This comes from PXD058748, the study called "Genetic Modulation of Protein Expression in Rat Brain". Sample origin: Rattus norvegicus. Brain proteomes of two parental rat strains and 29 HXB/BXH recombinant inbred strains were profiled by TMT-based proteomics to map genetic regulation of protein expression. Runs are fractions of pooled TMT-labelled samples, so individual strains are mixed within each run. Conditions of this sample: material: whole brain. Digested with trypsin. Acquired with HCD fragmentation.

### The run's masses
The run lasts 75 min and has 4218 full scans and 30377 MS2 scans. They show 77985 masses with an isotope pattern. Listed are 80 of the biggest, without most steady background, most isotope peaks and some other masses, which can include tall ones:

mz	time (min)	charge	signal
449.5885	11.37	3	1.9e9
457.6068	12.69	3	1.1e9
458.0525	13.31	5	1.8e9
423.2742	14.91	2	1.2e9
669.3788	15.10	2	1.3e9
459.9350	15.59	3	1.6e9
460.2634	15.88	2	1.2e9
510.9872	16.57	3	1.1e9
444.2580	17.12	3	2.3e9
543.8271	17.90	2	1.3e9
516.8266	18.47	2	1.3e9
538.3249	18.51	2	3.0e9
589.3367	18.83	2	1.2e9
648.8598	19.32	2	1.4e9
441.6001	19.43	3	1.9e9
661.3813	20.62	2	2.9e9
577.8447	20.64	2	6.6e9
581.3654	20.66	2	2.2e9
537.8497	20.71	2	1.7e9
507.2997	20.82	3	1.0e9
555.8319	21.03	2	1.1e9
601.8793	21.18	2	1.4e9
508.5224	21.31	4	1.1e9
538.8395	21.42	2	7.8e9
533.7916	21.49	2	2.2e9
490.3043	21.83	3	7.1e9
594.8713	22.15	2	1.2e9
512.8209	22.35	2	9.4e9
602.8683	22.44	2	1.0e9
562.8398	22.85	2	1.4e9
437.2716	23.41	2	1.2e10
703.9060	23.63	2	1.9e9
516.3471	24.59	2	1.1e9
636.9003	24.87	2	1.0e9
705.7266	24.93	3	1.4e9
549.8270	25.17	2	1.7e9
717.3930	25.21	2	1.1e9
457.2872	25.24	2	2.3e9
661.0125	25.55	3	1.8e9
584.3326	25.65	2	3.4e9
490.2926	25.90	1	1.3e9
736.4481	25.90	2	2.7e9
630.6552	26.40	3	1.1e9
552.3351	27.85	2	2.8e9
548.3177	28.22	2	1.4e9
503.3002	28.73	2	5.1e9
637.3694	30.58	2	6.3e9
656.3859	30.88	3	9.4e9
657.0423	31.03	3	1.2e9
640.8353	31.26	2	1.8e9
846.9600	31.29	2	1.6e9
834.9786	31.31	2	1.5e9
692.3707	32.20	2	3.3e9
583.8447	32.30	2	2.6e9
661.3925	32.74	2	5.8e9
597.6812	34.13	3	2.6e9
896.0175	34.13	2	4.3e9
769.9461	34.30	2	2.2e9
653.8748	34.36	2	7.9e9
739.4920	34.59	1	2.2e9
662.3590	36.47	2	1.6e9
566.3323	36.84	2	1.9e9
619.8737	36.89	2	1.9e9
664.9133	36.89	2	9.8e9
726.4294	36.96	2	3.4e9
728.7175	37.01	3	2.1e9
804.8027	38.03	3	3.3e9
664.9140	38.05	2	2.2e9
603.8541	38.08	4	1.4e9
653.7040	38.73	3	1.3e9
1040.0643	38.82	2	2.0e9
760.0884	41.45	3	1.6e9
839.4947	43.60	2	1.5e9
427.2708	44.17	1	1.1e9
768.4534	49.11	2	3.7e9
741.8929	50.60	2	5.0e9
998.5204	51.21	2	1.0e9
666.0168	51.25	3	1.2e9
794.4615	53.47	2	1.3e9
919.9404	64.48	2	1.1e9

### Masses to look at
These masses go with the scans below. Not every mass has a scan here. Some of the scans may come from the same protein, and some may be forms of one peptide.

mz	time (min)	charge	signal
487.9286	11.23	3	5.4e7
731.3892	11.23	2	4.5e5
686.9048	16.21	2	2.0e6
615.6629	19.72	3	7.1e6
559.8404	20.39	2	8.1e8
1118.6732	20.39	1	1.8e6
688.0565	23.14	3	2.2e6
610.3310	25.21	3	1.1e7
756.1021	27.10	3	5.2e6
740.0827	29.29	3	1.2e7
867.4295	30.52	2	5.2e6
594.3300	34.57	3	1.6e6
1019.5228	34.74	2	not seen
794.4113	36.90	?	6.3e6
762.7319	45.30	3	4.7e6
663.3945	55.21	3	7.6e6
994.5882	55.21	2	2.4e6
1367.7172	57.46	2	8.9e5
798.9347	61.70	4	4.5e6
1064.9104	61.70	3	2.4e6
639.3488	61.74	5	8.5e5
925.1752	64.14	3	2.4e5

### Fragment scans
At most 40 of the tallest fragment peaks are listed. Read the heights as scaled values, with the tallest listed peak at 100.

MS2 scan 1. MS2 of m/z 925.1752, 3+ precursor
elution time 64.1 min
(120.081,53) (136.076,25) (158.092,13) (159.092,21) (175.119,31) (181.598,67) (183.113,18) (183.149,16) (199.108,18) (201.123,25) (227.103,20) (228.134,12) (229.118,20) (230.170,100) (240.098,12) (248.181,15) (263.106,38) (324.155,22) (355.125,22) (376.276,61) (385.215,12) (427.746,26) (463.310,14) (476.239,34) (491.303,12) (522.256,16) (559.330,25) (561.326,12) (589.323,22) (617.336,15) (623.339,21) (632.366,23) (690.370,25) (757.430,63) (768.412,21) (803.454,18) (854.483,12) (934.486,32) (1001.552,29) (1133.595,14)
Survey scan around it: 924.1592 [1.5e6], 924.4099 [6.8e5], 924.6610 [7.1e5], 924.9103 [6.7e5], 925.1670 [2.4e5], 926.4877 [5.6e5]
Assignment: [+229.1629]-GEIIDPFVEVEVIGLPVDC[+57.0215]SK[+229.1629]
ID confidence: 90%
Next best: none in contention
From: Phosphoinositide phospholipase C (Plch2, A0A8I6GE85)
Explained peaks: Imm-F (120.081) | intact tag (230.170) | y1 (376.276) | y2 (463.310) | y3 (623.339) | b5 (757.430) | b6 (854.483) | y6 (934.486) | b7 (1001.552)

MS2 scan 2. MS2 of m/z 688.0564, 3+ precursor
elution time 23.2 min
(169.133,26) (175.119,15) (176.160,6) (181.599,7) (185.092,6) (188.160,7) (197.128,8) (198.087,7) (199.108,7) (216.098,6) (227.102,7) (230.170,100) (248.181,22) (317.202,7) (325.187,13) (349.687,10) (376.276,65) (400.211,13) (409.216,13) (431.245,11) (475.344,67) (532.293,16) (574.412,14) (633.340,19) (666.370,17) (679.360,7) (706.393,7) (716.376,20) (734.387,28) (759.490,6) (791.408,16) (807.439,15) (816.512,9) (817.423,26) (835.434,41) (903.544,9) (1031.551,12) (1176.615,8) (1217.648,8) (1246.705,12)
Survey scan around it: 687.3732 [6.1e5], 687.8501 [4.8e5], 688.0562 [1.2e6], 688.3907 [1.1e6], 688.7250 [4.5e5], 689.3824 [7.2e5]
Assignment: [+229.1629]-SNTTTTPVQSGANVVK[+229.1629]
ID confidence: 99%
Next best: none in contention
From: Sp2 transcription factor (Sp2, A0ABK0LHR3)
Explained peaks: int(PV-CO) (169.133) | int(PV) (197.128) | int(NT-H2O) (198.087) | int(TP) (199.108) | int(NT) (216.098) | intact tag (230.170) | b1 (317.202) | int(PVQ) (325.187) | y1 (376.276) | b2 (431.245) | y2 (475.344) | b3 (532.293) | y3 (574.412) | b4 (633.340) | a5 (706.393) | b5-H2O (716.376) | b5 (734.387) | y5 (759.490) | a6 (807.439) | y6 (816.512) | b6-H2O (817.423) | b6 (835.434) | y7 (903.544) | b8 (1031.551)

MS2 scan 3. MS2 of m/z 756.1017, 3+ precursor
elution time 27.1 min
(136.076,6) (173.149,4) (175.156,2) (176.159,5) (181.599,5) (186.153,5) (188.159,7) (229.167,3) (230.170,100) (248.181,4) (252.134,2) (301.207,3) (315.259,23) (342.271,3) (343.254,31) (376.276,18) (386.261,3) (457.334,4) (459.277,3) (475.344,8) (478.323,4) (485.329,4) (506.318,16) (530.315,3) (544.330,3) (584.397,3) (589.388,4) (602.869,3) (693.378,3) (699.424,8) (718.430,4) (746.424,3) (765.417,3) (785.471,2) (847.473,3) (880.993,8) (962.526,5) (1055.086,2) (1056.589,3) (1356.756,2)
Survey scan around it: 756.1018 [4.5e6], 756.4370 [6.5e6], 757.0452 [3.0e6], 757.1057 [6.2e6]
Assignment: [+229.1629]-IYPTATGEK[+229.1629]EENVK[+229.1629]
ID confidence: 99%
Next best: none in contention
From: Tyrosine-protein phosphatase non-receptor type 12 (Ptpn12, A6K5C4)
Explained peaks: Imm-Y (136.076) | intact tag (230.170) | a1 (315.259) | b1 (343.254) | y1 (376.276) | y2-H2O (457.334) | y2 (475.344) | a2 (478.323) | b2 (506.318) | int(GEK[+229.1629]) (544.330) | y3 (589.388) | y6^2 (602.869) | y4 (718.430) | y9^2 (746.424) | y5 (847.473) | y12^2 (880.993) | y13^2 (962.526)

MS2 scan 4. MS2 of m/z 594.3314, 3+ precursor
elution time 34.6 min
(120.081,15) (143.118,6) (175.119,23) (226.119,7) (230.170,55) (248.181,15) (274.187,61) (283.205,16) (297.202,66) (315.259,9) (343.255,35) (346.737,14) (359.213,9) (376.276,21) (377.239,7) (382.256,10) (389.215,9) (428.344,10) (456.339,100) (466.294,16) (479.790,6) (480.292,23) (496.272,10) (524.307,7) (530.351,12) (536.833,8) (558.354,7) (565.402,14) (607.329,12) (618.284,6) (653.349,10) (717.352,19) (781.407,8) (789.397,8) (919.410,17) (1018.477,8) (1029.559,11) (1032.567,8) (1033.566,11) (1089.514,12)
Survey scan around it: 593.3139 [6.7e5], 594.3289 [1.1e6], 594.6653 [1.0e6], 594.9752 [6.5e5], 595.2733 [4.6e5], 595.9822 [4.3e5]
Assignment: [+229.1629]-LLHVAVSDVNDDVR
ID confidence: 99%
Next best: none in contention
From: 26S proteasome non-ATPase regulatory subunit 1 (Psmd1, O88761)
Explained peaks: y1 (175.119) | intact tag (230.170) | y2 (274.187) | b3^2 (297.202) | a1 (315.259) | b1 (343.255) | b4^2 (346.737) | b5^2 (382.256) | y3 (389.215) | a2 (428.344) | b2 (456.339) | a3 (565.402) | y5 (618.284) | y6 (717.352) | y8 (919.410) | y9 (1018.477) | y10 (1089.514)

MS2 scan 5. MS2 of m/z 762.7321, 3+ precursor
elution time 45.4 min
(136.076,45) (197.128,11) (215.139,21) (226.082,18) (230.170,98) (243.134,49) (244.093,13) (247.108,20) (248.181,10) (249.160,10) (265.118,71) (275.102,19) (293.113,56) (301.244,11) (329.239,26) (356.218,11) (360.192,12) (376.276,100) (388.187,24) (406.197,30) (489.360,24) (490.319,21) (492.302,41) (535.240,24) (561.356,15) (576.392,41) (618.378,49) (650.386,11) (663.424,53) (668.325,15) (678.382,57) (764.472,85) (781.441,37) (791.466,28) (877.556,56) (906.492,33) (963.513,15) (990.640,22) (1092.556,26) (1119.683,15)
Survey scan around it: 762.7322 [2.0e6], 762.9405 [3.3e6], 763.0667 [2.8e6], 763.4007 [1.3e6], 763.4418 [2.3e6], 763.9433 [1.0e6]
Assignment: [+229.1629]-VYWIDGENEAVYGANK[+229.1629]
ID confidence: 99%
Next best: none in contention
From: Very low-density lipoprotein receptor (Vldlr, P98166)
Explained peaks: Imm-Y (136.076) | intact tag (230.170) | a1 (301.244) | b1 (329.239) | y1 (376.276) | y2 (490.319) | b2 (492.302) | y3 (561.356) | y4 (618.378) | a3 (650.386) | b3 (678.382) | y5 (781.441) | b4 (791.466) | b5 (906.492) | b6 (963.513) | b7 (1092.556)

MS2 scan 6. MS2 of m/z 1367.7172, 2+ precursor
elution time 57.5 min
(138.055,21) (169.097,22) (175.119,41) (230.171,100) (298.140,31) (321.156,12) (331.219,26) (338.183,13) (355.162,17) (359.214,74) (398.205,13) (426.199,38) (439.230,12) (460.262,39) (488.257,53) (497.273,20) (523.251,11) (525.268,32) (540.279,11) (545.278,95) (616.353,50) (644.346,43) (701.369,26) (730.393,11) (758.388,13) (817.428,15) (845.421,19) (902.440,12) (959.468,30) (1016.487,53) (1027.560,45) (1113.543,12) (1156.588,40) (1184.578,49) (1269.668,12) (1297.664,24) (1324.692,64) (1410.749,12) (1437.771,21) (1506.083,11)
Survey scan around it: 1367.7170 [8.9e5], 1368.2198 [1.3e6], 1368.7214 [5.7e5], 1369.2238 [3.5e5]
Assignment: [+229.1629]-EEGVGGSGGGPALLPAEGAVFLTTYR
ID confidence: 99%
Next best: none in contention
From: SET binding factor 1 (Sbf1, M0RAP5)
Explained peaks: int(PA) (169.097) | y1 (175.119) | intact tag (230.171) | int(PAE) (298.140) | y2-NH3 (321.156) | a1 (331.219) | y2 (338.183) | int(PAEG) (355.162) | b1 (359.214) | int(PAEGA) (426.199) | y3 (439.230) | a2 (460.262) | b2 (488.257) | y4-NH3 (523.251) | int(PAEGAV) (525.268) | y4 (540.279) | b3 (545.278) | a4 (616.353) | b4 (644.346) | b5 (701.369) | a6 (730.393) | b6 (758.388) | a7 (817.428) | b7 (845.421) | b8 (902.440) | b9 (959.468) | b10 (1016.487) | y9 (1027.560) | b11 (1113.543) | a12 (1156.588) | b12 (1184.578) | a13 (1269.668) | b13 (1297.664) | y12 (1324.692) | b14 (1410.749) | y13 (1437.771)

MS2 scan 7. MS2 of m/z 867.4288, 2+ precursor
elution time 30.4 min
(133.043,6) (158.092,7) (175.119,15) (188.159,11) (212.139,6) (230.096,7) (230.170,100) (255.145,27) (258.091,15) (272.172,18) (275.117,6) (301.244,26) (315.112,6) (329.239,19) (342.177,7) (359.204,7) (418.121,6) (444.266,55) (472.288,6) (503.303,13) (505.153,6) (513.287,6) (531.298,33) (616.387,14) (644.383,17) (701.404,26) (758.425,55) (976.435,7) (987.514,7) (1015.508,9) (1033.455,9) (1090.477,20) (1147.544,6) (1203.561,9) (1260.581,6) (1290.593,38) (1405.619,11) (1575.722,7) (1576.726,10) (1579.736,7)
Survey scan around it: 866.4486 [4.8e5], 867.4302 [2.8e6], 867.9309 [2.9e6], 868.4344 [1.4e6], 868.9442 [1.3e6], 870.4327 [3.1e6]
Assignment: [+229.1629]-VDSLGGPC[+57.0215]C[+57.0215]SLSPR
ID confidence: 99%
Next best: none in contention
From: Phosphoinositide phospholipase C (Plch2, A0A8I6GE85)
Explained peaks: Imm-C(cam) (133.043) | y1-NH3 (158.092) | y1 (175.119) | int(PC[+57.0215]-CO) (230.096) | intact tag (230.170) | y2-NH3 (255.145) | int(PC[+57.0215]) (258.091) | y2 (272.172) | a1 (301.244) | int(GPC[+57.0215]) (315.112) | b1 (329.239) | y3-NH3 (342.177) | y3 (359.204) | int(PC[+57.0215]C[+57.0215]) (418.121) | b2 (444.266) | y4 (472.288) | a3 (503.303) | int(PC[+57.0215]C[+57.0215]S) (505.153) | b3-H2O (513.287) | b3 (531.298) | a4 (616.387) | b4 (644.383) | b5 (701.404) | b6 (758.425) | y8 (976.435) | a8 (987.514) | b8 (1015.508) | y9 (1033.455) | y10 (1090.477) | y11 (1203.561) | y12 (1290.593) | y13 (1405.619)

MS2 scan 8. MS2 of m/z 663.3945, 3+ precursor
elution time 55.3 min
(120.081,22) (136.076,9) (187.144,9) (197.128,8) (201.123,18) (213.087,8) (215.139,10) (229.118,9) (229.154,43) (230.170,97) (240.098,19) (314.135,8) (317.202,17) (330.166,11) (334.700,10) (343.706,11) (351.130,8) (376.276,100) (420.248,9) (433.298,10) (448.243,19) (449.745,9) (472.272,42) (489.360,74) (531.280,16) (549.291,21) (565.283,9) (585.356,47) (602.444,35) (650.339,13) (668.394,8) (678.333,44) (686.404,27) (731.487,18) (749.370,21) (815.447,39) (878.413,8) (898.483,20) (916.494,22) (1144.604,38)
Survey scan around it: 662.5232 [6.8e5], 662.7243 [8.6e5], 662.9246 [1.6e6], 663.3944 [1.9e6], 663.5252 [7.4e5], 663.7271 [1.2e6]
Assignment: [+229.1629]-NQITETLDLELIK[+229.1629]
ID confidence: 99%
Next best: none in contention
From: T-complex 11 like 1 (Tcp11l1, A0A8I5ZPS2)
Explained peaks: int(IT-CO) (187.144) | int(IT-H2O) (197.128) | int(LD-CO) (201.123) | int(IT) (215.139) | int(LD) (229.118) | intact tag (230.170) | int(TLD) (330.166) | y1 (376.276) | b2 (472.272) | y2 (489.360) | b3 (585.356) | y3 (602.444) | b4-H2O (668.394) | b4 (686.404) | y4 (731.487) | b5 (815.447) | b6-H2O (898.483) | b6 (916.494) | b8 (1144.604)

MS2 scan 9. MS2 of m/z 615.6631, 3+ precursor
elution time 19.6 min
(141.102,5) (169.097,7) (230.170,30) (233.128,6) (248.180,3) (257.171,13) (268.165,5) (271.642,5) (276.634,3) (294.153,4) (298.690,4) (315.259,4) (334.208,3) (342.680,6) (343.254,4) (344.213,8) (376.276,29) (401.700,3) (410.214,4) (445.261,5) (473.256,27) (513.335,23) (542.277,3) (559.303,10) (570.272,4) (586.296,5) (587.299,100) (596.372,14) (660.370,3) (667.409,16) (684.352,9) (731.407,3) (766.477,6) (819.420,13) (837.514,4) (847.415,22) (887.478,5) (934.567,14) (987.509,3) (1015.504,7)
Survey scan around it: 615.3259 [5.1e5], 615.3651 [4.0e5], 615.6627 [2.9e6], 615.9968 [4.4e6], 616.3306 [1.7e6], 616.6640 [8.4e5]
Assignment: [+229.1629]-NENPYPAVAM[+15.9949]HK[+229.1629]
ID confidence: 99%
Next best: none in contention
From: SET binding factor 1 (Sbf1, M0RAP5)
Explained peaks: int(PA-CO) (141.102) | int(PA) (169.097) | intact tag (230.170) | y2^2 (257.171) | int(PAV) (268.165) | b1 (344.213) | y1 (376.276) | a2 (445.261) | b2 (473.256) | y2 (513.335) | a3 (559.303) | b3-NH3 (570.272) | b3 (587.299) | y3-CH4SO (596.372) | y3 (660.370) | y4-CH4SO (667.409) | b4 (684.352) | y4 (731.407) | y5-CH4SO (766.477) | a5 (819.420) | y6-CH4SO (837.514) | b5 (847.415) | y7-CH4SO (934.567) | a7 (987.509) | b7 (1015.504)

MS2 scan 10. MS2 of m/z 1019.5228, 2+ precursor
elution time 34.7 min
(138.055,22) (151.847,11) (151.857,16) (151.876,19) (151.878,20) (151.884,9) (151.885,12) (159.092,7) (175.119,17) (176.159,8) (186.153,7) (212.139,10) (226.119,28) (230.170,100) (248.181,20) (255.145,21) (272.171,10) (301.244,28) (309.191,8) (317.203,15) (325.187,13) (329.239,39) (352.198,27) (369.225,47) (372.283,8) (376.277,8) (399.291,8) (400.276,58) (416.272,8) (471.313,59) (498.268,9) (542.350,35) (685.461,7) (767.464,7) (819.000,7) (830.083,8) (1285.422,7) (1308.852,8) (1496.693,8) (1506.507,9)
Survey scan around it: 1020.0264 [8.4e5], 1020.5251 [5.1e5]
Assignment: [+229.1629]-VAAAPQVWAGC[+57.0215]AEEPPR
ID confidence: 99%
Next best: none in contention
From: Drebrin (Dbn1, Q07266)
Explained peaks: Imm-W (159.092) | y1 (175.119) | int(PQ) (226.119) | intact tag (230.170) | y2-NH3 (255.145) | y2 (272.171) | a1 (301.244) | int(PQV) (325.187) | b1 (329.239) | y3-NH3 (352.198) | y3 (369.225) | a2 (372.283) | b2 (400.276) | b3 (471.313) | y4 (498.268) | b4 (542.350) | b6 (767.464) | y13 (1496.693)

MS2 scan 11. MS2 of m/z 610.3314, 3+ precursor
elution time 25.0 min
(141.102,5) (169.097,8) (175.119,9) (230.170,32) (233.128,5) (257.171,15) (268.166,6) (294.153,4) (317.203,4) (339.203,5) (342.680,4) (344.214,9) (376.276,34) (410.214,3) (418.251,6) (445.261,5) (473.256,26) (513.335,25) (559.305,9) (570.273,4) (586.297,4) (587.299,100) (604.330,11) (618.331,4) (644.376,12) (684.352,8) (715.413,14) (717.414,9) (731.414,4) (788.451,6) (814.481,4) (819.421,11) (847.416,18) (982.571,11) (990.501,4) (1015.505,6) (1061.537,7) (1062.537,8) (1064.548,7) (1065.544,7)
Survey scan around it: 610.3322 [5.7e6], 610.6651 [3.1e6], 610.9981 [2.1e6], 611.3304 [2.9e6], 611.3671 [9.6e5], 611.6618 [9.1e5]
Relative to scan 9, the neutral mass is about 16.00 Da lighter. Recurring here: scan 9's b2, b3, b4, b5, b7, y1, y2 and y2^2. Shifted by that mass: scan 9's y3 to 644.376, y4 to 715.413.
Assignment: [+229.1629]-NENPYPAVAMHK[+229.1629]
ID confidence: 99%
Next best: none in contention
From: SET binding factor 1 (Sbf1, M0RAP5)
Explained peaks: int(PA-CO) (141.102) | int(PA) (169.097) | intact tag (230.170) | y2^2 (257.171) | int(PAV) (268.166) | int(PAVA) (339.203) | b1 (344.214) | y1 (376.276) | a2 (445.261) | b2 (473.256) | y2 (513.335) | a3 (559.305) | b3-NH3 (570.273) | b3 (587.299) | parent-H2O^3 (604.330) | y3 (644.376) | b4 (684.352) | y4 (715.413) | y5 (814.481) | a5 (819.421) | b5 (847.416) | y7 (982.571) | b7 (1015.505)

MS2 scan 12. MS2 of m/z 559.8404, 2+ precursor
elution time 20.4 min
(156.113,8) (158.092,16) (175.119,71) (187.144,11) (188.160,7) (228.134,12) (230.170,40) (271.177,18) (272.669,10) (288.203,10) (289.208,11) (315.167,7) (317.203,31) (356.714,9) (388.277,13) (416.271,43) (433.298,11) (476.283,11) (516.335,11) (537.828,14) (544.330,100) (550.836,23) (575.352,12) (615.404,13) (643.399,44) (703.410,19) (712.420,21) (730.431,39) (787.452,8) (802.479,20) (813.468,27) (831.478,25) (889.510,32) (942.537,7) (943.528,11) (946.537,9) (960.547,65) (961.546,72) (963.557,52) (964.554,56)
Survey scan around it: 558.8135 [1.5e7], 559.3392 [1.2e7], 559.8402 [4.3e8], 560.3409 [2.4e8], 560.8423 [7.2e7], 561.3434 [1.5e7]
Assignment: [+229.1629]-SVQVSTLR
ID confidence: 99%
Next best: none in contention
From: Actin-related protein 2/3 complex subunit 1A (Arpc1a, Q99PD4)
Explained peaks: y1-NH3 (158.092) | y1 (175.119) | int(VQ) (228.134) | intact tag (230.170) | y2-NH3 (271.177) | y2 (288.203) | a1 (289.208) | int(QVS) (315.167) | b1 (317.203) | a2 (388.277) | b2 (416.271) | y4 (476.283) | a3 (516.335) | b3 (544.330) | parent-H2O^2 (550.836) | y5 (575.352) | a4 (615.404) | b4 (643.399) | y6 (703.410) | b5-H2O (712.420) | b5 (730.431) | y7 (802.479) | b6-H2O (813.468) | b6 (831.478)

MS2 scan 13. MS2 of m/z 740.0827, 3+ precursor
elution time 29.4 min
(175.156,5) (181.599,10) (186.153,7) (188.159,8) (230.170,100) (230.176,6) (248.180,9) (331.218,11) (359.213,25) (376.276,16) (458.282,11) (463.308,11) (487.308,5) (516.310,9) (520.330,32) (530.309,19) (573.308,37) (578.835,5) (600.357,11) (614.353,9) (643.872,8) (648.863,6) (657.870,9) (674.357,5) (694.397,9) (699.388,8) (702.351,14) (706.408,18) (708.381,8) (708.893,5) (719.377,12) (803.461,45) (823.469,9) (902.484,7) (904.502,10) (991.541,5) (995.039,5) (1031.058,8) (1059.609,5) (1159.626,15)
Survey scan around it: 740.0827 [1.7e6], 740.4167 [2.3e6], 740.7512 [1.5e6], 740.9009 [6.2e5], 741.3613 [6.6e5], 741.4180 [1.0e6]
Assignment: [+229.1629]-EVDEK[+229.1629]PASTPWGSK[+229.1629]
ID confidence: 99%
Next best: none in contention
From: Actin-related protein 2/3 complex subunit 1A (Arpc1a, Q99PD4)
Explained peaks: intact tag (230.170) | a1 (331.218) | b1 (359.213) | y1 (376.276) | b2 (458.282) | y2 (463.308) | int(EK[+229.1629]) (487.308) | y3 (520.330) | b5^2 (530.309) | b3 (573.308) | b6^2 (578.835) | b7^2 (614.353) | b8-H2O^2 (648.863) | b8^2 (657.870) | a4 (674.357) | b9-H2O^2 (699.388) | b4 (702.351) | y4 (706.408) | y5 (803.461) | y11^2 (823.469) | y6 (904.502) | y7 (991.541) | b5 (1059.609) | y9 (1159.626)

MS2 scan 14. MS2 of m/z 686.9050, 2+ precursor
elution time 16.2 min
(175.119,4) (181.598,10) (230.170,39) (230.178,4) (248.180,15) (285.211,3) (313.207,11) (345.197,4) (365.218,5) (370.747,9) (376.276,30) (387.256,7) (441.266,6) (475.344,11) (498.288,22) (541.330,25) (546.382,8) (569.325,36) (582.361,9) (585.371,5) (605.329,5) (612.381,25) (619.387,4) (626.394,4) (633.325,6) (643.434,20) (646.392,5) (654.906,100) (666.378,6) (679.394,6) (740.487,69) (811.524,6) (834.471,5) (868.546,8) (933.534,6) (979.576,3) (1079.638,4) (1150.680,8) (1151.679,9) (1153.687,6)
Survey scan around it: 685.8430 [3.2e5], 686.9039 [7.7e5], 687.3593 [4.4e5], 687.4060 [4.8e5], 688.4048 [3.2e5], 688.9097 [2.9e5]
Assignment: [+229.1629]-M[+15.9949]QGAPPAVK[+229.1629]
ID confidence: 99%
Next best: none in contention
From: SET binding factor 1 (Sbf1, M0RAP5)
Explained peaks: intact tag (230.170) | int(PPAV) (365.218) | y5^2 (370.747) | y1 (376.276) | b2-CH4SO (441.266) | y2 (475.344) | b3-CH4SO (498.288) | y3 (546.382) | b4-CH4SO (569.325) | a4 (605.329) | b4 (633.325) | y4 (643.434) | parent-CH4SO^2 (654.906) | b5-CH4SO (666.378) | y5 (740.487) | y6 (811.524) | b7-CH4SO (834.471) | y7 (868.546) | b8-CH4SO (933.534) | y8-NH3 (979.576)

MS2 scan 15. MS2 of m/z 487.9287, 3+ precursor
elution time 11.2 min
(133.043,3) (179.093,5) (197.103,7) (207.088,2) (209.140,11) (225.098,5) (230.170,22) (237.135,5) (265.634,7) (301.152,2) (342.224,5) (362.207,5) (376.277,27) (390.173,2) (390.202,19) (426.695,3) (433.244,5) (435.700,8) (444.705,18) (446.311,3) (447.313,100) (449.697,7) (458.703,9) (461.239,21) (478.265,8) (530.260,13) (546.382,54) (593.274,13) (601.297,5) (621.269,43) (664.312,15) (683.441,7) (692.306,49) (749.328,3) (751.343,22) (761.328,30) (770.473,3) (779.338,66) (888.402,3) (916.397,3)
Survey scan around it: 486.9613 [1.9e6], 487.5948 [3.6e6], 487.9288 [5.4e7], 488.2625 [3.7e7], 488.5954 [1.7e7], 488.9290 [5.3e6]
Assignment: [+229.1629]-C[+57.0215]AC[+57.0215]ASHVAK[+229.1629]
ID confidence: 99%
Next best: none in contention
From: Drebrin (Dbn1, Q07266)
Explained peaks: Imm-C(cam) (133.043) | int(SH-CO) (197.103) | int(SH-H2O) (207.088) | int(HV-CO) (209.140) | int(SH) (225.098) | intact tag (230.170) | int(HV) (237.135) | y4^2 (342.224) | a1 (362.207) | y1 (376.277) | b1 (390.202) | a2 (433.244) | y2 (447.313) | b6-H2O^2 (449.697) | b6^2 (458.703) | b2 (461.239) | y3 (546.382) | a3 (593.274) | b3 (621.269) | a4 (664.312) | y4 (683.441) | b4 (692.306) | a5 (751.343) | b5-H2O (761.328) | y5 (770.473) | b5 (779.338) | a6 (888.402) | b6 (916.397)

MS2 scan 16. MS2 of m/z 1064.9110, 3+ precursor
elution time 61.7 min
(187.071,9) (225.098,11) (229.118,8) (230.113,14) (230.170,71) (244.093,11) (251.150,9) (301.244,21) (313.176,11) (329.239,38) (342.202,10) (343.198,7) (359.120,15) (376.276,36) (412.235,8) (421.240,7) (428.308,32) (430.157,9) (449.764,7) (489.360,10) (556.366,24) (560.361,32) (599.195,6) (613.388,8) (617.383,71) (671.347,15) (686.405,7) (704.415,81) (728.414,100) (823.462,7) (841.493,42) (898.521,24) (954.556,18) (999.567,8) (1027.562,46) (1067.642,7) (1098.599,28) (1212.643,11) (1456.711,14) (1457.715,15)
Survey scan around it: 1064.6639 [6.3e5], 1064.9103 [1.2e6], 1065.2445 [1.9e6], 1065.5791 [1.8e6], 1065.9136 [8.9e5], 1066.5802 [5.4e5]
Assignment: [+229.1629]-VVQGDIGEANEDVTQIVEILHSGPSK[+229.1629]
ID confidence: 99%
Next best: none in contention
From: ATP-dependent RNA helicase DDX42 (Ddx42, A0A8I5ZLP6)
Explained peaks: int(GE) (187.071) | int(HS) (225.098) | int(DI) (229.118) | int(TQ) (230.113) | intact tag (230.170) | int(NE) (244.093) | int(LH) (251.150) | a1 (301.244) | b1 (329.239) | int(IVE) (342.202) | int(TQI) (343.198) | int(NED) (359.120) | y1 (376.276) | y6-H2O^2 (412.235) | y6^2 (421.240) | b2 (428.308) | int(ANED) (430.157) | b3 (556.366) | y3 (560.361) | b4 (613.388) | y4 (617.383) | y5-H2O (686.405) | y5 (704.415) | b5 (728.414) | y6-H2O (823.462) | b6 (841.493) | b7 (898.521) | y7 (954.556) | a8 (999.567) | b8 (1027.562) | y8 (1067.642) | b9 (1098.599) | b10 (1212.643) | b12 (1456.711) | b12 isotope (1457.715)

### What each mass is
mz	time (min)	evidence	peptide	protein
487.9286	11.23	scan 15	[+229.1629]-C[+57.0215]AC[+57.0215]ASHVAK[+229.1629]	Dbn1
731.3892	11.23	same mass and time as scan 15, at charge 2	[+229.1629]-C[+57.0215]AC[+57.0215]ASHVAK[+229.1629]	Dbn1
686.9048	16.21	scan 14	[+229.1629]-M[+15.9949]QGAPPAVK[+229.1629]	Sbf1
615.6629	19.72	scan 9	[+229.1629]-NENPYPAVAM[+15.9949]HK[+229.1629]	Sbf1
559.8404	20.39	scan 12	[+229.1629]-SVQVSTLR	Arpc1a
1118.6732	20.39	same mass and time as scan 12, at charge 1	[+229.1629]-SVQVSTLR	Arpc1a
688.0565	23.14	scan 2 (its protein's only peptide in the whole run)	[+229.1629]-SNTTTTPVQSGANVVK[+229.1629]	Sp2 (rests on one peptide)
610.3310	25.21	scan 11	[+229.1629]-NENPYPAVAMHK[+229.1629]	Sbf1
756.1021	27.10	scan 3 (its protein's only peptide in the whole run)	[+229.1629]-IYPTATGEK[+229.1629]EENVK[+229.1629]	Ptpn12 (rests on one peptide)
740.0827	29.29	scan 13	[+229.1629]-EVDEK[+229.1629]PASTPWGSK[+229.1629]	Arpc1a
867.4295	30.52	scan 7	[+229.1629]-VDSLGGPC[+57.0215]C[+57.0215]SLSPR	Plch2
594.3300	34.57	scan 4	[+229.1629]-LLHVAVSDVNDDVR	Psmd1
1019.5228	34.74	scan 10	[+229.1629]-VAAAPQVWAGC[+57.0215]AEEPPR	Dbn1
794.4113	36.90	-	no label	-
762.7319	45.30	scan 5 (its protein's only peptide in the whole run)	[+229.1629]-VYWIDGENEAVYGANK[+229.1629]	Vldlr (rests on one peptide)
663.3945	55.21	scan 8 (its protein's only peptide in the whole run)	[+229.1629]-NQITETLDLELIK[+229.1629]	Tcp11l1 (rests on one peptide)
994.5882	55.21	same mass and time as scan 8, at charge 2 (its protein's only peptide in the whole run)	[+229.1629]-NQITETLDLELIK[+229.1629]	Tcp11l1 (rests on one peptide)
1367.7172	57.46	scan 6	[+229.1629]-EEGVGGSGGGPALLPAEGAVFLTTYR	Sbf1
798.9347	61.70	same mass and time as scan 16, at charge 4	[+229.1629]-VVQGDIGEANEDVTQIVEILHSGPSK[+229.1629]	Ddx42
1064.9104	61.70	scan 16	[+229.1629]-VVQGDIGEANEDVTQIVEILHSGPSK[+229.1629]	Ddx42
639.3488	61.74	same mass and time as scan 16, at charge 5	[+229.1629]-VVQGDIGEANEDVTQIVEILHSGPSK[+229.1629]	Ddx42
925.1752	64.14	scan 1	[+229.1629]-GEIIDPFVEVEVIGLPVDC[+57.0215]SK[+229.1629]	Plch2

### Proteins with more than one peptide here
- Scans 1 and 7: 2 peptides of Phosphoinositide phospholipase C (Plch2, A0A8I6GE85). These scans cover residues 868-888 and 1148-1161 of its 1243 residues.
- Scans 6, 9, 11 and 14: 3 peptides of SET binding factor 1 (Sbf1, M0RAP5). These scans cover residues 477-488, 524-532 and 910-935 of its 1893 residues.
- Scans 10 and 15: 2 peptides of Drebrin (Dbn1, Q07266). These scans cover residues 96-104 and 441-457 of its 707 residues.
- Scans 12 and 13: 2 peptides of Actin-related protein 2/3 complex subunit 1A (Arpc1a, Q99PD4). These scans cover residues 175-188 and 236-243 of its 370 residues.